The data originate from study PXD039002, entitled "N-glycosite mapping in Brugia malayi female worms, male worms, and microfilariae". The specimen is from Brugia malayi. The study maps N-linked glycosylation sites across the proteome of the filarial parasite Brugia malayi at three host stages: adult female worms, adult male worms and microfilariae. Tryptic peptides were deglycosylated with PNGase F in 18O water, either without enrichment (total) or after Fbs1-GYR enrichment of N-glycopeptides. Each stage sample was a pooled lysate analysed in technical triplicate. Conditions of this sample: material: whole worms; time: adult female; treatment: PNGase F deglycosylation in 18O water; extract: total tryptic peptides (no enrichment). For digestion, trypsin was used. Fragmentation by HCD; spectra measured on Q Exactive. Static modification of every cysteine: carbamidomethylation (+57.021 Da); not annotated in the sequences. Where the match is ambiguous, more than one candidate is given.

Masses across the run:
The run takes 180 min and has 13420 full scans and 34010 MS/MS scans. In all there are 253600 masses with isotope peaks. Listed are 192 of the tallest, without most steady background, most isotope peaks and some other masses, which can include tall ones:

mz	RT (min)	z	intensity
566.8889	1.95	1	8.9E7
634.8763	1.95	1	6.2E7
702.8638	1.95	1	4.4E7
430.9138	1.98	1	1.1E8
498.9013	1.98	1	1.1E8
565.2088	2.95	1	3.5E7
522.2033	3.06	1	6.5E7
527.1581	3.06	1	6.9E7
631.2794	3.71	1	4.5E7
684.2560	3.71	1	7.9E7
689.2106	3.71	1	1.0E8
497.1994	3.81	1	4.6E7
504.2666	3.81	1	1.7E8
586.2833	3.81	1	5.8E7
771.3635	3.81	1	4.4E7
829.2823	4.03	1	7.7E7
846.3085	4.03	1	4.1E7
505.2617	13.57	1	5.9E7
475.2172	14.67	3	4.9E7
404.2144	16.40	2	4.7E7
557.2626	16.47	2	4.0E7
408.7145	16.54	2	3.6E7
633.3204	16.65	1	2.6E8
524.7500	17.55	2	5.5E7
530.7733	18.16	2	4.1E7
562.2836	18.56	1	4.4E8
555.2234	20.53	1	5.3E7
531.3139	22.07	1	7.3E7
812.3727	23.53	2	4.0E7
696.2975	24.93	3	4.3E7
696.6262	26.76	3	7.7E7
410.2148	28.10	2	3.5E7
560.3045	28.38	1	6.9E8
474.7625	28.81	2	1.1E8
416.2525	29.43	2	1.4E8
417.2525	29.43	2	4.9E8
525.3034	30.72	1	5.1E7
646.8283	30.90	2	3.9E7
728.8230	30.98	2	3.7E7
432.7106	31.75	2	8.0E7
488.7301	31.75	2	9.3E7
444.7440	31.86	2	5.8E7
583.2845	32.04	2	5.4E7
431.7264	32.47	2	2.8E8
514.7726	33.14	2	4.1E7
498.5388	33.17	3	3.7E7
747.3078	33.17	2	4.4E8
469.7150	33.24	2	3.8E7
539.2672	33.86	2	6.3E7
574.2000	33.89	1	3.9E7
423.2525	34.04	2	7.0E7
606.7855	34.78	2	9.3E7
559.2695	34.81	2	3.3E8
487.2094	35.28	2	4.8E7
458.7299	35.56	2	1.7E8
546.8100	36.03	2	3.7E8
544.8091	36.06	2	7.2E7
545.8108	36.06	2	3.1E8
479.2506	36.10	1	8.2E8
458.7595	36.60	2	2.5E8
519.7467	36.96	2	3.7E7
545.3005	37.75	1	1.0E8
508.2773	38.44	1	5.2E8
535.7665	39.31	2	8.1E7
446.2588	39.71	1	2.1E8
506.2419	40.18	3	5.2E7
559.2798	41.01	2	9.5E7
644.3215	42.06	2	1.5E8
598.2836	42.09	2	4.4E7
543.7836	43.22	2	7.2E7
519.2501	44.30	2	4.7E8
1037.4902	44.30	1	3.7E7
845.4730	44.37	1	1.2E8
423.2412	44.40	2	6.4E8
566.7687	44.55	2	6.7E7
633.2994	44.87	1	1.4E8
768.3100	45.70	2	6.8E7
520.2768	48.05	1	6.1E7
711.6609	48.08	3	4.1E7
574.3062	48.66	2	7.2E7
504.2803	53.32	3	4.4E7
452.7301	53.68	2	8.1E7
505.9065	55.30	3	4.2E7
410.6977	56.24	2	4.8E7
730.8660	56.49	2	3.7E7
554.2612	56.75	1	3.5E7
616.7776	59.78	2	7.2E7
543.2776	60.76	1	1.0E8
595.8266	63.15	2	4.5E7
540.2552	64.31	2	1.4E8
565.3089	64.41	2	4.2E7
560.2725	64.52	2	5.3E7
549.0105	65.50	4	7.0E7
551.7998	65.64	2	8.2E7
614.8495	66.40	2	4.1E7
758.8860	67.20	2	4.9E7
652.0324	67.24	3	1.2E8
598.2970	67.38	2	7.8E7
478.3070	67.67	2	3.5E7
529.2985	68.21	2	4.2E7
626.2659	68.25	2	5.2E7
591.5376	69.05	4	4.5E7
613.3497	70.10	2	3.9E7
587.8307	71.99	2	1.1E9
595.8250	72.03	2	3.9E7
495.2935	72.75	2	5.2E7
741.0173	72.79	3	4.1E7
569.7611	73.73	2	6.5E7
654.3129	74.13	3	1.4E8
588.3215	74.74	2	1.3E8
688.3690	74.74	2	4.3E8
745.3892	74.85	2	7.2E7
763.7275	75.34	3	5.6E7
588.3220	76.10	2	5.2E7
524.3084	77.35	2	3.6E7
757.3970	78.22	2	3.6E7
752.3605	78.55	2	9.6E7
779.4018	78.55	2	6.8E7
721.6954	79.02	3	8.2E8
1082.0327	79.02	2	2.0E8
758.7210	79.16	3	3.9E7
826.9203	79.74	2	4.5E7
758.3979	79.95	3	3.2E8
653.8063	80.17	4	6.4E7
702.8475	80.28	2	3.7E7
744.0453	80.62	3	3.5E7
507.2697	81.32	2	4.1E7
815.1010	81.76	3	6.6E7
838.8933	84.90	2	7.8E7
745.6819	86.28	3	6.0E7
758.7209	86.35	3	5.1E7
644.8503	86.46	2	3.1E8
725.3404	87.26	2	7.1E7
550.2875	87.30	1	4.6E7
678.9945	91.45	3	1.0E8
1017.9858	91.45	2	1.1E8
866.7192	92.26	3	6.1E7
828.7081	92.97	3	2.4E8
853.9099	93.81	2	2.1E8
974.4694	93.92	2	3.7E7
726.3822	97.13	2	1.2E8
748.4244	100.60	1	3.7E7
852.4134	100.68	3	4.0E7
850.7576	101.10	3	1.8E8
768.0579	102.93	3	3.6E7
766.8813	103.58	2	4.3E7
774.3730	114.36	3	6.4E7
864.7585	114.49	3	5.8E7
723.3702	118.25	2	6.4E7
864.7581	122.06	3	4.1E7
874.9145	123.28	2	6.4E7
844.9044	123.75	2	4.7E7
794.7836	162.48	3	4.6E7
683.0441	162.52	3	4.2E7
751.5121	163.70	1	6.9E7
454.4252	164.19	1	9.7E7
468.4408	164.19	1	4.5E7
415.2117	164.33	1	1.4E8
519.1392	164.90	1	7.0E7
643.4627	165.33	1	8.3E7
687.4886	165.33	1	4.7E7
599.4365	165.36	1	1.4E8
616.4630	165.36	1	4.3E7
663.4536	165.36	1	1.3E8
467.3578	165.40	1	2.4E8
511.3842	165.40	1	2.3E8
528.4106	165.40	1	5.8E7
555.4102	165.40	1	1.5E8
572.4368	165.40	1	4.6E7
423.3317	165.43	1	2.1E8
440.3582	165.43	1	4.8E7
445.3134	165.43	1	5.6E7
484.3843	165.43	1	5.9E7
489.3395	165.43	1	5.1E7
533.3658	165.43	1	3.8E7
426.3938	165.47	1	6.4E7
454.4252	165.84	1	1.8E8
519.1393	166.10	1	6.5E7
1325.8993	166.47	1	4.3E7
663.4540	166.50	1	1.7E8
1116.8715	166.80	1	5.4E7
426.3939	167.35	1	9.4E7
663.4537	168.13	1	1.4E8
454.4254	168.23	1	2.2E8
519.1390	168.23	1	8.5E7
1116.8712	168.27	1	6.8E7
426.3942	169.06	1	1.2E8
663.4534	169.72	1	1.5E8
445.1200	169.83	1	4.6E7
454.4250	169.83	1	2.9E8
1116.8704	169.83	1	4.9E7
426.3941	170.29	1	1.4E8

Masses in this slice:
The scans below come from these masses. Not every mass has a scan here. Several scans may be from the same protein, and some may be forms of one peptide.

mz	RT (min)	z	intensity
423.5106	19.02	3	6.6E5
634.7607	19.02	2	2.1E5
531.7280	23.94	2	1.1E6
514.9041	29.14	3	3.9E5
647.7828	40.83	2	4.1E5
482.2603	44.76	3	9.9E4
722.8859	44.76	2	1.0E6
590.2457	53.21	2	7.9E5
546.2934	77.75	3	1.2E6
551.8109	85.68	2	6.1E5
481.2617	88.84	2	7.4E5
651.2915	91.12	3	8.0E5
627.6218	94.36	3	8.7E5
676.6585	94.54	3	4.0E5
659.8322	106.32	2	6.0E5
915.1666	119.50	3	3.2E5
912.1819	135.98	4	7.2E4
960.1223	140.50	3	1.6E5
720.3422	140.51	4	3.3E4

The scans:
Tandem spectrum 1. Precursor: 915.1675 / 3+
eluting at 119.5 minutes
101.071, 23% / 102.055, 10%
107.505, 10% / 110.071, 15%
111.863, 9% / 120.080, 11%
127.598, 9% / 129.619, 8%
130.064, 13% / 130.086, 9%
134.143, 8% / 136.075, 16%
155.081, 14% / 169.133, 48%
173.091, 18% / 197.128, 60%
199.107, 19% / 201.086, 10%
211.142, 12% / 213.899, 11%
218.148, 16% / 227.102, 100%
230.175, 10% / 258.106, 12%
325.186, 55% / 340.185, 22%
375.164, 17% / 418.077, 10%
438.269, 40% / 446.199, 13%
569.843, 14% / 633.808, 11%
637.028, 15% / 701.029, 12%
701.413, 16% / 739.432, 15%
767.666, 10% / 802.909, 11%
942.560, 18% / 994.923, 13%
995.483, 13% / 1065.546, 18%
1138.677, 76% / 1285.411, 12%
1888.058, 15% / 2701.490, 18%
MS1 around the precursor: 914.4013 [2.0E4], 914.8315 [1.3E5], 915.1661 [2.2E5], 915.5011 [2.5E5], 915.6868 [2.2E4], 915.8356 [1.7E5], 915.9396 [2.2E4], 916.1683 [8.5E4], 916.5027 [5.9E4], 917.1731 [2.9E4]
Best candidate: EAPYNAIHVGAAAPEIPVQLIEQLAK with an M+1 precursor
Posterior probability: 90%
Protein: Protein-L-isoaspartate O-methyltransferase (bma-pcm-1.3, A0A0H5S6Z9)
Fragment ions:
101.07	immonium Q
102.06	a1
110.07	immonium H
130.09	y1-NH3
136.08	immonium Y
173.09	a2
201.09	b2
218.15	y2
325.19	internal PVQ
340.19	internal PEI
375.16	internal PYN
438.27	internal IPVQ
446.20	internal APYN
569.84	y10++
701.41	y6
739.43	y13++
802.91	b16++
942.56	y8
995.48	b9
1138.68	y10

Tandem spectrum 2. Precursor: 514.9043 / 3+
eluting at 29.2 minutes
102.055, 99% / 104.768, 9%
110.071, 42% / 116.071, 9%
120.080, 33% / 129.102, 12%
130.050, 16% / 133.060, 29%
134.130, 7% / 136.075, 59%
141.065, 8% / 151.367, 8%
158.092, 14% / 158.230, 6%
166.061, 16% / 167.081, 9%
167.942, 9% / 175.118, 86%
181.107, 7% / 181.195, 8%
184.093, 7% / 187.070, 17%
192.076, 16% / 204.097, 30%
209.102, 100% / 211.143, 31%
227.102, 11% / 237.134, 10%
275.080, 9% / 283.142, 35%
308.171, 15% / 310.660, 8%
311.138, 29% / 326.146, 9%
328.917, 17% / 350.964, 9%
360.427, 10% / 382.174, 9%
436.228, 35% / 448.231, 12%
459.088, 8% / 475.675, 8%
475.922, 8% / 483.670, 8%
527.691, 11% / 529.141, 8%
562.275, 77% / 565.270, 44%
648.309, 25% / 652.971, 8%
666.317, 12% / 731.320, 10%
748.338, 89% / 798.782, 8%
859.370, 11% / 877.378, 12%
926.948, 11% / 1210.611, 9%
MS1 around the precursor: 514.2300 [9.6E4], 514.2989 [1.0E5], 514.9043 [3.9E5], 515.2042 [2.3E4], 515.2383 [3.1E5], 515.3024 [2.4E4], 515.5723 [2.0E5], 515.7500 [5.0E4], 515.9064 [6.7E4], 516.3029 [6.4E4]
Best candidate: AHVGAETEGENCIR
Posterior probability: 99%
Protein: Bm2602 (Bm2602, A0A1I9GDE1)
Fragment ions:
102.06	immonium E
110.07	immonium H
158.09	y1-NH3
175.12	y1
181.11	a2
187.07	internal EG
209.10	b2
237.13	internal HV
275.08	internal NC
283.14	b6++
308.17	b3
436.23	b5
448.23	y3
562.28	y4
565.27	b6
648.31	b7-H2O
666.32	b7
748.34	y6
859.37	y7-H2O
877.38	y7

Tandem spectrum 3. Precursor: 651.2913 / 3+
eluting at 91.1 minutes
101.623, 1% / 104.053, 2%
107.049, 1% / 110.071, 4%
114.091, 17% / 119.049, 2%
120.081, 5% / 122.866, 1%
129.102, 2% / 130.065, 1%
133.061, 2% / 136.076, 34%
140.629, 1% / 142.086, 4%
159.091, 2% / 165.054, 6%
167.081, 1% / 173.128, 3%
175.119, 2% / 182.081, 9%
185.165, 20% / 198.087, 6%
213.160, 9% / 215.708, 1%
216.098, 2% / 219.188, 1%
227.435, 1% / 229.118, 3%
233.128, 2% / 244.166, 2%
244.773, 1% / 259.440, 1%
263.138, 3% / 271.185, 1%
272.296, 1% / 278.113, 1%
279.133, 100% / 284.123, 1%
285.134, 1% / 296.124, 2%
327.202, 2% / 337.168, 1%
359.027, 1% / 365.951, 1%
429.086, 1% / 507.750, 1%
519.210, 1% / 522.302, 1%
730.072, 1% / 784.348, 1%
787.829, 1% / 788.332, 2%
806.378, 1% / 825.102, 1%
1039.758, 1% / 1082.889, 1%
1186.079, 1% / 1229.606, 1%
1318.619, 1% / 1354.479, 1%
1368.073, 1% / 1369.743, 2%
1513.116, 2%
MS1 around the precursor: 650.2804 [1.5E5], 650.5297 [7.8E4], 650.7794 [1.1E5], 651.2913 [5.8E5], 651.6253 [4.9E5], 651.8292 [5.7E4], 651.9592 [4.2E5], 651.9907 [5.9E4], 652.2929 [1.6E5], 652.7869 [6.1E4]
Best candidate: unknown

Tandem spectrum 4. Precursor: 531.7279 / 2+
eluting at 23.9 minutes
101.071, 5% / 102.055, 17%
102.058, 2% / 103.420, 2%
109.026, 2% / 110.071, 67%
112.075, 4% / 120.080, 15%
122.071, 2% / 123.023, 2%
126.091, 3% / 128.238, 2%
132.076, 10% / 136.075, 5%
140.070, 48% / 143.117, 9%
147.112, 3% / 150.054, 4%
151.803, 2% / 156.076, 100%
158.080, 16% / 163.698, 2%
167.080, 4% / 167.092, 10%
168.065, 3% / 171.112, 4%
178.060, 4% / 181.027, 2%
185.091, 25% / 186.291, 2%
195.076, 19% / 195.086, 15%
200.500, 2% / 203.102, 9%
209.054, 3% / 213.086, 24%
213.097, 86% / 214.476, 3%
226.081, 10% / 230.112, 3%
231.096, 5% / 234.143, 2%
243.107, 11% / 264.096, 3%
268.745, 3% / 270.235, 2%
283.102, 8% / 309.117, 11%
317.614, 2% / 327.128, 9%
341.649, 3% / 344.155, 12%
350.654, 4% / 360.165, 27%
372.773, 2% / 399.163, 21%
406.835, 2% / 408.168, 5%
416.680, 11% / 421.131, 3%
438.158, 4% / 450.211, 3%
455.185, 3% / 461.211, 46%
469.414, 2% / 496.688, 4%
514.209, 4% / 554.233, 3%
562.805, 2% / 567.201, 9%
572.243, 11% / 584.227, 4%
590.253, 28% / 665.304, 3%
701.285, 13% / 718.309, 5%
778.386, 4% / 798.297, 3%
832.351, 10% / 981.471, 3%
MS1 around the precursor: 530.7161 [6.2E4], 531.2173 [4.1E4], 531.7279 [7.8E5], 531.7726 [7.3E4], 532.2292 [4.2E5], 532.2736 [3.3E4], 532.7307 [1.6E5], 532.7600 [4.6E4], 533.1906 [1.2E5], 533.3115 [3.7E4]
Best candidate: ETNQETFGH
Posterior probability: 99%
Protein: BC040823 protein, putative (bma-car-1, A0A0J9Y0W1)
Fragment ions:
101.07	immonium Q
102.06	a1
110.07	immonium H
120.08	immonium F
156.08	y1
195.09	y2-H2O
203.10	a2
213.09	b2-H2O
213.10	y2
231.10	b2
243.11	internal NQ
327.13	b3-H2O
344.16	internal TNQ
350.65	y6-H2O++
360.17	y3
408.17	y7-NH3++
416.68	y7++
455.19	b4-H2O
461.21	y4
572.24	y5-H2O
584.23	b5-H2O
590.25	y5
701.29	y6-NH3
718.31	y6
832.35	y7

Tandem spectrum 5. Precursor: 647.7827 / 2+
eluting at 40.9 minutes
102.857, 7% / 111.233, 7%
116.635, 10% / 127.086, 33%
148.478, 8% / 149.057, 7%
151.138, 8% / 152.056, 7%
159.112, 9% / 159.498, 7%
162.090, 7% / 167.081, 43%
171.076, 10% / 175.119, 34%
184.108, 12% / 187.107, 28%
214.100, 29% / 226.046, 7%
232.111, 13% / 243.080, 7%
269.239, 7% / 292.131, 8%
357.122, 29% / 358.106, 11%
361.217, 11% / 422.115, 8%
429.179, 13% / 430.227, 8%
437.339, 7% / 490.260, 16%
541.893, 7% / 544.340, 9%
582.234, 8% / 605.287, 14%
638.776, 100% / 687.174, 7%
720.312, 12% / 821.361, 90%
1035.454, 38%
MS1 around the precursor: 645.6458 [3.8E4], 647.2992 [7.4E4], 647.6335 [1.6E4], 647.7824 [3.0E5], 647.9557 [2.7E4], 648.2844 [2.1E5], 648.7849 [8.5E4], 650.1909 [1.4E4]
Best candidate: QMDVTDDESVR
Posterior probability: 99%
Protein: Bm4431 (Bma-dhs-2.5, A0A0H5S4H6)
Fragment ions:
159.11	internal SV-CO
175.12	y1
187.11	internal SV
232.11	a2
243.08	b2-NH3
357.12	b3-H2O
358.11	b3-NH3
361.22	y3
490.26	y4
605.29	y5
638.78	precursor-H2O++
720.31	y6
821.36	y7
1035.45	y9

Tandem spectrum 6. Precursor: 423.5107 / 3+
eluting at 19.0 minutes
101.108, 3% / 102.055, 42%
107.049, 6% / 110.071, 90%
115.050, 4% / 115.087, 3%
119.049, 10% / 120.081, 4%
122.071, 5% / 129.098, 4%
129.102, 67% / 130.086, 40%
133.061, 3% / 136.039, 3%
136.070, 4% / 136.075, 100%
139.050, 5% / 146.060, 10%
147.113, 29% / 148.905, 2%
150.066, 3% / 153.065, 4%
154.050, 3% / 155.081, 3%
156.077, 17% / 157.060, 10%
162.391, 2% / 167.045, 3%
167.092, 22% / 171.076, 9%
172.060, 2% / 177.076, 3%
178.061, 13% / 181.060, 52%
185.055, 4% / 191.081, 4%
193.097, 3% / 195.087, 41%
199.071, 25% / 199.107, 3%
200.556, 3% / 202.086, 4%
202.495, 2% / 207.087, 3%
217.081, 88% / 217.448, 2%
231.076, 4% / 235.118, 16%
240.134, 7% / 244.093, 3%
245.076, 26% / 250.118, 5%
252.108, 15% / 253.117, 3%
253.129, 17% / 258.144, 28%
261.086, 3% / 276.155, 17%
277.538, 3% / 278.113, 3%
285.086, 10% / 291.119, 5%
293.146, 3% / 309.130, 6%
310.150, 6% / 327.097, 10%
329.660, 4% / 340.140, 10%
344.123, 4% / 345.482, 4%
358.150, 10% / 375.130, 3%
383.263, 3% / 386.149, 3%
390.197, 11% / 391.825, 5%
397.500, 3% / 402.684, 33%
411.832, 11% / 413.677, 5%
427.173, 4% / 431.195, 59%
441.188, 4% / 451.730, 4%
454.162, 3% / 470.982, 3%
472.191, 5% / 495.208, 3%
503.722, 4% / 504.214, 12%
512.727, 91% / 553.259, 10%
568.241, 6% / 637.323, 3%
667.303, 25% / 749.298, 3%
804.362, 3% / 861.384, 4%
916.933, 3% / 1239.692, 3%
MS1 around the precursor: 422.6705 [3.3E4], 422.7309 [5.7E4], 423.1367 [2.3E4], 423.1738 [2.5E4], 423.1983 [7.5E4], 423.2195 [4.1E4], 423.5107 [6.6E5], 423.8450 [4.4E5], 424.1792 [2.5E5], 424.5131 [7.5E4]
Best candidate: DEYGHNYNEK
Posterior probability: 99%
Protein: Bm4431 (Bma-dhs-2.5, A0A0H5S4H6)
Fragment ions:
101.11	immonium K
102.06	immonium E
110.07	immonium H
129.10	y1-H2O
130.09	y1-NH3
136.08	immonium Y
147.11	y1
167.09	internal GH-CO
195.09	internal GH
217.08	a2
244.09	internal NE
245.08	b2
250.12	internal NY-CO
252.11	internal HN
258.14	y2-H2O
276.16	y2
278.11	internal NY
309.13	internal GHN
358.15	internal YGH
390.20	y3
402.68	y6++
431.20	y7++
472.19	internal YGHN
503.72	y8-H2O++
504.21	y8-NH3++
512.73	y8++
553.26	y4
568.24	y9-H2O++
667.30	y5
804.36	y6
861.38	y7

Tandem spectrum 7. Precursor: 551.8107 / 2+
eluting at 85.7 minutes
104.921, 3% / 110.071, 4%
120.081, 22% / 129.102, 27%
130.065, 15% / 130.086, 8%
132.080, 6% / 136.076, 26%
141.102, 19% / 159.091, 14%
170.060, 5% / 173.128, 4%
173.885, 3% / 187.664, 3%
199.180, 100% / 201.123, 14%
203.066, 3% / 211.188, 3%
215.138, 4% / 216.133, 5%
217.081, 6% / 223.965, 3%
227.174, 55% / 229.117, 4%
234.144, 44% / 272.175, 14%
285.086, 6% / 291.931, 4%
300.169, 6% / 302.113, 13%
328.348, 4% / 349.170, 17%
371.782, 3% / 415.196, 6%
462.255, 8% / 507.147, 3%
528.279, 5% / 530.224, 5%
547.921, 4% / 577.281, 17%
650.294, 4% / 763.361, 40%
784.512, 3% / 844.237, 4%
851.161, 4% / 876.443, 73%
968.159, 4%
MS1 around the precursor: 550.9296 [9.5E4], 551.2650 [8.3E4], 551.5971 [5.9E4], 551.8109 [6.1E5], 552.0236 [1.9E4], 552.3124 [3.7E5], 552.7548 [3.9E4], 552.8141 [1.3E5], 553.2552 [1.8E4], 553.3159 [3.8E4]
Best candidate: IIIWDLDSK
Posterior probability: 99%
Protein: BMA-UNC-37, isoform b (bma-unc-37, A0A0I9NBE0)
Fragment ions:
129.10	y1-H2O
130.09	y1-NH3
159.09	immonium W
199.18	a2
201.12	internal DL-CO
203.07	internal DS
216.13	y2-H2O
227.17	b2
229.12	internal DL
234.14	y2
272.18	internal IW-CO
300.17	internal IW
302.11	internal WD
349.17	y3
415.20	internal IWD
462.26	y4
528.28	internal IIWD
530.22	internal WDLD
577.28	y5
763.36	y6
876.44	y7

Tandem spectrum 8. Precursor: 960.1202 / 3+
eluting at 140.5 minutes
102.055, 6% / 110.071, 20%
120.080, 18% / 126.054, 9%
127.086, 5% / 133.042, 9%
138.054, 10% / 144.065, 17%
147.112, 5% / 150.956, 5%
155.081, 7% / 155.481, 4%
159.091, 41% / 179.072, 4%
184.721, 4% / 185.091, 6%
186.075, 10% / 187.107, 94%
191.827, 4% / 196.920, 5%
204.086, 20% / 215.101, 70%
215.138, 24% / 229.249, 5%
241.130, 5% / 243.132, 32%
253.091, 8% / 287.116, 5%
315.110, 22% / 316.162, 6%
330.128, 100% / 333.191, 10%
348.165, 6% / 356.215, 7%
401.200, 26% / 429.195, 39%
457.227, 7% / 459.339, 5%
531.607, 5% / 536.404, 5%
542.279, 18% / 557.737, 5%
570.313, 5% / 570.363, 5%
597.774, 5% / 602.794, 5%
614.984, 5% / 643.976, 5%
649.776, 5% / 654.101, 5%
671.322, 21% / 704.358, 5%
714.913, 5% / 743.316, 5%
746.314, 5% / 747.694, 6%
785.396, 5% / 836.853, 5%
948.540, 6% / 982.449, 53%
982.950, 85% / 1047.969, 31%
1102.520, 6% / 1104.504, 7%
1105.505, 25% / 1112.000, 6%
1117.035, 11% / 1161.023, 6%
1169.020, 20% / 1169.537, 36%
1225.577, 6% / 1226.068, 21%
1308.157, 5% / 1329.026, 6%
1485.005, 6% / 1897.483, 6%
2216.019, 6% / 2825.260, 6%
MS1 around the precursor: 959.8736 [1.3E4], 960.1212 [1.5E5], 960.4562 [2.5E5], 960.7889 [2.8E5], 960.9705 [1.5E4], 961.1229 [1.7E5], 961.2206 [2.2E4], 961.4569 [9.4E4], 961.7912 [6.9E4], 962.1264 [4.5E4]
Best candidate: DVDVIEIMPGCFETGIHDIQEFWK
Posterior probability: 90%
Protein: Bm4431 (Bma-dhs-2.5, A0A0H5S4H6)
Fragment ions:
102.06	immonium E
110.07	immonium H
120.08	immonium F
127.09	internal PG-CO
133.04	immonium C(cam)
147.11	y1
155.08	internal PG
159.09	immonium W
187.11	a2
215.10	b2
215.14	internal IE-CO
243.13	internal IE
253.09	internal HD
315.11	internal PGC
316.16	y2-NH3
330.13	b3
333.19	y2
356.22	internal IEI
401.20	a4
429.20	b4
457.23	internal DVIE
542.28	b5
671.32	b6
982.45	y16++
982.95	y16++ iso1
1047.97	y17++
1102.52	y8
1104.50	y18++
1169.02	y19++
1225.58	y20++

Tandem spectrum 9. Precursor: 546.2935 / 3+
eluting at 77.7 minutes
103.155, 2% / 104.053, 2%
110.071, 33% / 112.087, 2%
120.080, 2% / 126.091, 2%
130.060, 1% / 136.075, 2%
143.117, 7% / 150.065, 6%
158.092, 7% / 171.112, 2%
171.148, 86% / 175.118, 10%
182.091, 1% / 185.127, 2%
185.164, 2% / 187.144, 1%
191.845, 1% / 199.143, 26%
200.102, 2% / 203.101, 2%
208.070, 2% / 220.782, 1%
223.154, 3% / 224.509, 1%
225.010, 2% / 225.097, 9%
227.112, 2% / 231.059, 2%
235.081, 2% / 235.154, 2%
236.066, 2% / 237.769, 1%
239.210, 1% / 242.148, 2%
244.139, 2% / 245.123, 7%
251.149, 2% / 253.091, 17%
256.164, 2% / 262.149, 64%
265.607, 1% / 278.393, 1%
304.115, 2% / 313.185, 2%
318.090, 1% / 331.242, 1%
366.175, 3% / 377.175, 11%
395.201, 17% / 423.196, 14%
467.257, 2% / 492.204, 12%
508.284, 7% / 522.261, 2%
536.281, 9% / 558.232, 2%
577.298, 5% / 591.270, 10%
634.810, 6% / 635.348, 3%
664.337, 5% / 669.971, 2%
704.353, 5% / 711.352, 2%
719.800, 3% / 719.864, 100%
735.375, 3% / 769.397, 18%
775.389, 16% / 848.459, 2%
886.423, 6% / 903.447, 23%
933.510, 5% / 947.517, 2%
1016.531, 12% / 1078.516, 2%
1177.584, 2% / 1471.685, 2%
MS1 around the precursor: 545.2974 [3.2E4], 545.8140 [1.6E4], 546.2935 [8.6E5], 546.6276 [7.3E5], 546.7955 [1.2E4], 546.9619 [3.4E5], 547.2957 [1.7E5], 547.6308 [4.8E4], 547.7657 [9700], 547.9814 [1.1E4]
Best candidate: VVGIDHIQALVDDSR
Posterior probability: 99%
Protein: Protein-L-isoaspartate O-methyltransferase (bma-pcm-1.3, A0A0H5S6Z9)
Fragment ions:
110.07	immonium H
112.09	immonium R-NH3
143.12	internal GI-CO
158.09	y1-NH3
171.11	internal GI
171.15	a2
175.12	y1
185.13	internal AL
199.14	b2
200.10	internal QA
223.15	internal HI-CO
225.10	internal DH-CO
231.06	internal DD
242.15	internal IQ
244.14	y2-H2O
245.12	y2-NH3
251.15	internal HI
253.09	internal DH
256.16	b3
262.15	y2
313.19	internal IQA
318.09	internal DDS
366.18	internal IDH
377.18	y3
423.20	internal GIDH
467.26	b9++
492.20	y4
577.30	y10++
591.27	y5
634.81	y11++
704.35	y6
711.35	y13-NH3++
719.86	y13++
769.40	y14++
775.39	y7
886.42	y8-NH3
903.45	y8
933.51	b9
1016.53	y9

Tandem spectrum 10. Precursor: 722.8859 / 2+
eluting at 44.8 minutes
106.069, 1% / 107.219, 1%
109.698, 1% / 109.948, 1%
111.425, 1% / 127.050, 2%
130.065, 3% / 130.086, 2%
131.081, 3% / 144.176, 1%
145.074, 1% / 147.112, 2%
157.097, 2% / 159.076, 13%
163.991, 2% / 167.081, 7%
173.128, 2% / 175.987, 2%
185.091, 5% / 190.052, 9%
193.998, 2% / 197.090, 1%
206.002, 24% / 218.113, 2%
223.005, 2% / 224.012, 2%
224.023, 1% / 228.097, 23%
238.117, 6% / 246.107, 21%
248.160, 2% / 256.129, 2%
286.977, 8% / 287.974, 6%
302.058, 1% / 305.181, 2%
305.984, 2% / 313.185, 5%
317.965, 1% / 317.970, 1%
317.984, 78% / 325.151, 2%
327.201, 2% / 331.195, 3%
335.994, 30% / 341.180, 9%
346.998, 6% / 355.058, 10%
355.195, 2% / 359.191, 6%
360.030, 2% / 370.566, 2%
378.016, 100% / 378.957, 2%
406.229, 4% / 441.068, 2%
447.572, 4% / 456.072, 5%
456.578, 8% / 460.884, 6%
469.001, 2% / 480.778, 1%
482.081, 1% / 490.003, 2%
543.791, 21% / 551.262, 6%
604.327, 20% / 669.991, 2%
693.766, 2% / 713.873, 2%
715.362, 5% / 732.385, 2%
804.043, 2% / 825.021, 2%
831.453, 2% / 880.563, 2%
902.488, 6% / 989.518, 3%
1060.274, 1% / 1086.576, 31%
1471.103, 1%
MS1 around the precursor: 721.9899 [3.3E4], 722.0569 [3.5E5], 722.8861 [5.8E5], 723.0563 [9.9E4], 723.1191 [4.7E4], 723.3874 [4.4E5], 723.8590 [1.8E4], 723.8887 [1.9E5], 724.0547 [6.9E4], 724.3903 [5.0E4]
Best candidate: TGSLPSAVQPTTGTK
Posterior probability: 99%
Protein: BC040823 protein, putative (bma-car-1, A0A0J9Y0W1)
Fragment ions:
130.09	y1-NH3
131.08	a2
147.11	y1
159.08	b2
218.11	a3
228.10	b3-H2O
238.12	internal PSA-H2O
246.11	b3
248.16	y2
256.13	internal PSA
305.18	y3
331.20	a4
341.18	b4-H2O
355.20	internal GSLP
359.19	b4
406.23	y4
543.79	y11++
604.33	y6
713.87	precursor-H2O++
715.36	y7-NH3
732.39	y7
831.45	y8
902.49	y9
989.52	y10
1086.58	y11

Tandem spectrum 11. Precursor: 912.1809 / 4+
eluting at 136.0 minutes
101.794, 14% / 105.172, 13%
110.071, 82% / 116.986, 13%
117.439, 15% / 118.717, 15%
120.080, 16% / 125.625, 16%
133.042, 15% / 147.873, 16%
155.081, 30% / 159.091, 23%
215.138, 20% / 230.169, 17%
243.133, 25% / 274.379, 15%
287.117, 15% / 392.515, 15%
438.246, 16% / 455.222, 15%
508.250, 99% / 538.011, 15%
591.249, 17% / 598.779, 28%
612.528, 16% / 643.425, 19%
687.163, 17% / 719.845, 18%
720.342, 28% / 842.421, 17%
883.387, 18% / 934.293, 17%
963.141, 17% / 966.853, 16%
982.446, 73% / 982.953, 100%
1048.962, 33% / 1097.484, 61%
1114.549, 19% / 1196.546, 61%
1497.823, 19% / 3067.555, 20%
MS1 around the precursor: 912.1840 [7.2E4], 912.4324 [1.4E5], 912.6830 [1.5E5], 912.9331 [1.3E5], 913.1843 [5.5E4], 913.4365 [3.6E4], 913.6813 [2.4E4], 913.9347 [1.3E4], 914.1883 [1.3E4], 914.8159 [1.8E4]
Relative to scan 8, the neutral mass is about 767.36 Da heavier. Moved by the same mass: scan 8's b2 to 982.45 (b8 here), b3 to 1097.48 (b9 here), b4 to 1196.55 (b10 here).
Best candidate: HELQPYDVDVIEIMPGCFETGIHDIQEFWK
Posterior probability: 60%
Protein: Bm4431 (Bma-dhs-2.5, A0A0H5S4H6), if the peptide is right
Fragment ions:
110.07	immonium H
120.08	immonium F
133.04	immonium C(cam)
155.08	internal PG
159.09	immonium W
215.14	internal EL-CO
243.13	internal EL
508.25	b4
591.25	internal QEFW
598.78	b10++
719.85	b12++
720.34	y5-NH3
883.39	b7
982.45	b8
1097.48	b9
1196.55	b10

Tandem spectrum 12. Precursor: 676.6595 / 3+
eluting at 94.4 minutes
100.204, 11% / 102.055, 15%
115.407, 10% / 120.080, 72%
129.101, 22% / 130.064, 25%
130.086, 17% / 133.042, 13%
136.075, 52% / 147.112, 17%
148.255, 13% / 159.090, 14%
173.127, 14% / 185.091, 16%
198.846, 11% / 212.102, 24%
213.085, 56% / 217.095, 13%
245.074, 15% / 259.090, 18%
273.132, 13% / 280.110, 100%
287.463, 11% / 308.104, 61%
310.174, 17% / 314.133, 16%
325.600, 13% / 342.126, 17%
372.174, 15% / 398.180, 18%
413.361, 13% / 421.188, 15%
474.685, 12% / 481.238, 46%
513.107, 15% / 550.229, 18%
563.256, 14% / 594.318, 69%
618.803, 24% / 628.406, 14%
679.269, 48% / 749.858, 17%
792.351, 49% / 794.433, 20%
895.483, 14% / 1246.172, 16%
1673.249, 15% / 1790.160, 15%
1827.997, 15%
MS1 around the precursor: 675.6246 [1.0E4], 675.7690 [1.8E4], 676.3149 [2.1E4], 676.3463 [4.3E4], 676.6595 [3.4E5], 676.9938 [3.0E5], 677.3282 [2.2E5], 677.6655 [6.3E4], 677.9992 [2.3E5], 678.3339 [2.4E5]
Best candidate: CFIEEIPDETTVIGNYK
Posterior probability: 99%
Protein: Bm6940 (Bm6940, A0A0J9XZE2)
Fragment ions:
102.06	immonium E
120.08	immonium F
129.10	y1-H2O
130.09	y1-NH3
133.04	a1
136.08	immonium Y
147.11	y1
185.09	internal PD-CO
213.09	internal PD
245.07	internal DE
259.09	internal EE
280.11	a2
308.10	b2
310.17	y2
342.13	internal PDE
372.17	internal IEE
421.19	b3
481.24	y4
550.23	b4
594.32	y5
618.80	y11++
679.27	b5
792.35	b6
794.43	y7
895.48	y8

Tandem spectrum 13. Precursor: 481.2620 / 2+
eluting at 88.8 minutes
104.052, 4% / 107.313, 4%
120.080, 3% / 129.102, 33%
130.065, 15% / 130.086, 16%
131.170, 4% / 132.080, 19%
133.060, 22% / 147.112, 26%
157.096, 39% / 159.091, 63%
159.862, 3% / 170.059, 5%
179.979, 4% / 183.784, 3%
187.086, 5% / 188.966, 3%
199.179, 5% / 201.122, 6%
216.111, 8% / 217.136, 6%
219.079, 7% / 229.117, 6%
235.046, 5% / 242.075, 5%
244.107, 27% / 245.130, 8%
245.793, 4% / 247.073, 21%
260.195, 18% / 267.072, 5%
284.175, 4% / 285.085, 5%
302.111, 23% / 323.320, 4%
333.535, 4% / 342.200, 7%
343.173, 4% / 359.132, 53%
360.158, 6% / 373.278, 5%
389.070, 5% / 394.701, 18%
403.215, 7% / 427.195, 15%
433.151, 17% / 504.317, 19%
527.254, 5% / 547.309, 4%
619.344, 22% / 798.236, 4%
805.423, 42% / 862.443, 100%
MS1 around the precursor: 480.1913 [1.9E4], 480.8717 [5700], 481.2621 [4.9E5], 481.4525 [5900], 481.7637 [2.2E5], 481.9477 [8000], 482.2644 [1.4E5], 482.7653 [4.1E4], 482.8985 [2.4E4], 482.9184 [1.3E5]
Best candidate: VGWDMLLK
Posterior probability: 99%
Protein: Bm4431 (Bma-dhs-2.5, A0A0H5S4H6)
Fragment ions:
104.05	immonium M
129.10	a2
130.09	y1-NH3
147.11	y1
157.10	b2
159.09	immonium W
216.11	internal GW-CO
217.14	internal ML-CO
219.08	internal DM-CO
244.11	internal GW
245.13	internal ML
247.07	internal DM
260.20	y2
302.11	internal WD
343.17	b3
359.13	internal GWD
360.16	internal DML
373.28	y3
394.70	y6-NH3++
403.22	y6++
433.15	internal WDM
504.32	y4
619.34	y5
805.42	y6
862.44	y7

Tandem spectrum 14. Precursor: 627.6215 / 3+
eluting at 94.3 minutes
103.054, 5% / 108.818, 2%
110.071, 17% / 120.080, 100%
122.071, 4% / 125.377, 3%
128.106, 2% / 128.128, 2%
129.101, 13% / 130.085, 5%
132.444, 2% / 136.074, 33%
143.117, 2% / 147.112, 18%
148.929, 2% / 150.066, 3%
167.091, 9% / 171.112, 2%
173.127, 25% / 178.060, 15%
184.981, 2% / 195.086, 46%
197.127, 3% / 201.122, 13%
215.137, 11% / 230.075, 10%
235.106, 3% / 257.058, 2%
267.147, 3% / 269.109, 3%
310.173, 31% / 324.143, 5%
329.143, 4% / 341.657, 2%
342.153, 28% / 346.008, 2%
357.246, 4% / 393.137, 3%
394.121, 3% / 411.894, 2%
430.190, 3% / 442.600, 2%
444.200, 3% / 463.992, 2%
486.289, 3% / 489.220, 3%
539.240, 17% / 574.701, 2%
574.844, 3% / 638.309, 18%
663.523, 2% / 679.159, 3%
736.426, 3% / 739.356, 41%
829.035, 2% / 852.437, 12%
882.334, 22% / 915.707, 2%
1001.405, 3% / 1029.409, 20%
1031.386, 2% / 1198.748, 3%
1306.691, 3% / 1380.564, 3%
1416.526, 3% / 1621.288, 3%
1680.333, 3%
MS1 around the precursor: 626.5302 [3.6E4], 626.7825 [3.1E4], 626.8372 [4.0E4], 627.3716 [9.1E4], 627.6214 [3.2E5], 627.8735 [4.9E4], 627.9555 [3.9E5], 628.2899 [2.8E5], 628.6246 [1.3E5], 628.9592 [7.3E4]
Best candidate: GHFFYDDFLTVNDYK
Posterior probability: 99%
Protein: Bm4431 (Bma-dhs-2.5, A0A0H5S4H6)
Fragment ions:
110.07	immonium H
120.08	immonium F
129.10	y1-H2O
130.09	y1-NH3
136.07	immonium Y
147.11	y1
167.09	a2
173.13	internal TV-CO
195.09	b2
197.13	internal LT-H2O
201.12	internal TV
215.14	internal LT
230.08	internal ND
310.17	y2
324.14	b3-H2O
329.14	internal VND
342.15	b3
393.14	internal NDY
394.12	internal YDD
430.19	internal TVND
489.22	b4
539.24	y4
638.31	y5
739.36	y6
852.44	y7
882.33	b7
1001.41	a8
1029.41	b8

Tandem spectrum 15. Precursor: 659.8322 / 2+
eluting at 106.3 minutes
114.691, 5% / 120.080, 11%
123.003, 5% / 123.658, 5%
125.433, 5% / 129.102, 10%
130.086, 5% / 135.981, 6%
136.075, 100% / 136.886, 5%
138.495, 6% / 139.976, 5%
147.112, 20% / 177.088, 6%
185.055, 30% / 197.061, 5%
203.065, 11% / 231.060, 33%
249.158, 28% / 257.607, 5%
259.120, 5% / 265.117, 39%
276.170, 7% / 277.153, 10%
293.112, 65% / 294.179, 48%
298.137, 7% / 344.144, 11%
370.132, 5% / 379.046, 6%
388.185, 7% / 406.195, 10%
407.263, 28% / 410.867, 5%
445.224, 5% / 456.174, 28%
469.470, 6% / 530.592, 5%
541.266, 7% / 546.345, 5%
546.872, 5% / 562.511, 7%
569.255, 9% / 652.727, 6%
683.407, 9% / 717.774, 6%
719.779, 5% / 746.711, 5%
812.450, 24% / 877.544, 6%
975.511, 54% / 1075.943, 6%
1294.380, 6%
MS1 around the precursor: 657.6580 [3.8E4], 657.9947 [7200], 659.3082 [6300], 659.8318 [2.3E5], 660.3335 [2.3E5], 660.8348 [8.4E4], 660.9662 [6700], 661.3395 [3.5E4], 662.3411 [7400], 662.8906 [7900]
Best candidate: DDIYEYIIFK
Posterior probability: 99%
Protein: BC040823 protein, putative (bma-car-1, A0A0J9Y0W1)
Fragment ions:
120.08	immonium F
129.10	y1-H2O
130.09	y1-NH3
136.08	immonium Y
147.11	y1
203.07	a2
231.06	b2
265.12	internal YE-CO
276.17	y2-H2O
277.15	y2-NH3
293.11	internal YE
294.18	y2
344.14	b3
388.19	internal IYE-H2O
406.20	internal IYE
407.26	y3
456.17	internal YEY
569.26	internal IYEY
683.41	y5
812.45	y6
975.51	y7

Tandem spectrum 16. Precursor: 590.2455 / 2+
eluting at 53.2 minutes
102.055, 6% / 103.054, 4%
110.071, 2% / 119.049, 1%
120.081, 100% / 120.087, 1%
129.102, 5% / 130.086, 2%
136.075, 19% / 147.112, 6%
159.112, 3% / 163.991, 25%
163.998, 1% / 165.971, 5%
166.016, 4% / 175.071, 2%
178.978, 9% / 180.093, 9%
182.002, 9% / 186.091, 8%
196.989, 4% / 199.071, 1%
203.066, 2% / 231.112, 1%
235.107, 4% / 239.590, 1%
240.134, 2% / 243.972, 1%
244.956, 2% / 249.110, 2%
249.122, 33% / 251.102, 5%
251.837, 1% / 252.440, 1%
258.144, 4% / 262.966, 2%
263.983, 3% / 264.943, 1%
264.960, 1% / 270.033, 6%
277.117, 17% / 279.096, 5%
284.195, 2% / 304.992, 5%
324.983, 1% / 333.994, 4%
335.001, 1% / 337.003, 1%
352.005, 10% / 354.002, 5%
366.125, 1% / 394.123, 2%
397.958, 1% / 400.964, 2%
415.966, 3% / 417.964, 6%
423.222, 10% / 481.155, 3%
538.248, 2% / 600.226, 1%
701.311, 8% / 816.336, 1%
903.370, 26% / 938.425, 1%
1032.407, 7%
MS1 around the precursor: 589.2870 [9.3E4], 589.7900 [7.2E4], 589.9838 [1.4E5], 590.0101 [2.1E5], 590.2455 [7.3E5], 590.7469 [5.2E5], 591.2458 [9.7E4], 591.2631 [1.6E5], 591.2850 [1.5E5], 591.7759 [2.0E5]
Best candidate: FESDYDFEK
Posterior probability: 99%
Protein: BC040823 protein, putative (bma-car-1, A0A0J9Y0W1)
Fragment ions:
102.06	immonium E
120.08	immonium F
129.10	y1-H2O
130.09	y1-NH3
136.08	immonium Y
147.11	y1
175.07	internal SD-CO
203.07	internal SD
249.12	a2
251.10	internal DY-CO
258.14	y2-H2O
277.12	b2
279.10	internal DY
366.13	internal SDY
394.12	internal DYD
423.22	y3
481.16	internal SDYD
538.25	y4
701.31	y5
816.34	y6
903.37	y7
1032.41	y8

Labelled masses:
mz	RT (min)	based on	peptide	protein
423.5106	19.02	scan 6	DEYGHNYNEK	Bma-dhs-2.5
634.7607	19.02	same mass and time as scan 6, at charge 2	DEYGHNYNEK	Bma-dhs-2.5
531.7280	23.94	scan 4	ETNQETFGH	bma-car-1
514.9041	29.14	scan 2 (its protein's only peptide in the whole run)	AHVGAETEGENCIR	Bm2602 (A0A1I9GDE1) (rests on one peptide)
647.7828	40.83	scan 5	QMDVTDDESVR	Bma-dhs-2.5
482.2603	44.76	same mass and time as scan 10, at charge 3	TGSLPSAVQPTTGTK	bma-car-1
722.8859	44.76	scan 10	TGSLPSAVQPTTGTK	bma-car-1
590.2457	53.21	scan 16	FESDYDFEK	bma-car-1
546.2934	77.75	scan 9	VVGIDHIQALVDDSR	bma-pcm-1.3
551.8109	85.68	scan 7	IIIWDLDSK	bma-unc-37
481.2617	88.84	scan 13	VGWDMLLK	Bma-dhs-2.5
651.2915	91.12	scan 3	not assigned	-
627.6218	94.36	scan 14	GHFFYDDFLTVNDYK	Bma-dhs-2.5
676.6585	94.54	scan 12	CFIEEIPDETTVIGNYK	Bm6940 (A0A0J9XZE2)
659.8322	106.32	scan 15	DDIYEYIIFK	bma-car-1
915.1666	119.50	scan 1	EAPYNAIHVGAAAPEIPVQLIEQLAK with an M+1 precursor	bma-pcm-1.3
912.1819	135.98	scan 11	HELQPYDVDVIEIMPGCFETGIHDIQEFWK (uncertain)	Bma-dhs-2.5, if the peptide is right
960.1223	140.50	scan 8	DVDVIEIMPGCFETGIHDIQEFWK	Bma-dhs-2.5
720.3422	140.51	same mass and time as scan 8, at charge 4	DVDVIEIMPGCFETGIHDIQEFWK	Bma-dhs-2.5

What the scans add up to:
- Scans 1 and 9: 2 peptides of Protein-L-isoaspartate O-methyltransferase (bma-pcm-1.3, A0A0H5S6Z9). These scans cover residues 122-136 and 166-191 of its 241 residues.
- Scans 4, 10, 15 and 16: 4 peptides of BC040823 protein, putative (bma-car-1, A0A0J9Y0W1). These scans cover residues 59-68, 163-177, 258-266 and 353-361 of its 428 residues.
- Scans 5, 6, 8, 13 and 14: 5 peptides of Bm4431 (Bma-dhs-2.5, A0A0H5S4H6). These scans cover residues 88-98, 126-140, 208-231, 246-255 and 294-301 of its 346 residues. Scan 11 may belong here too.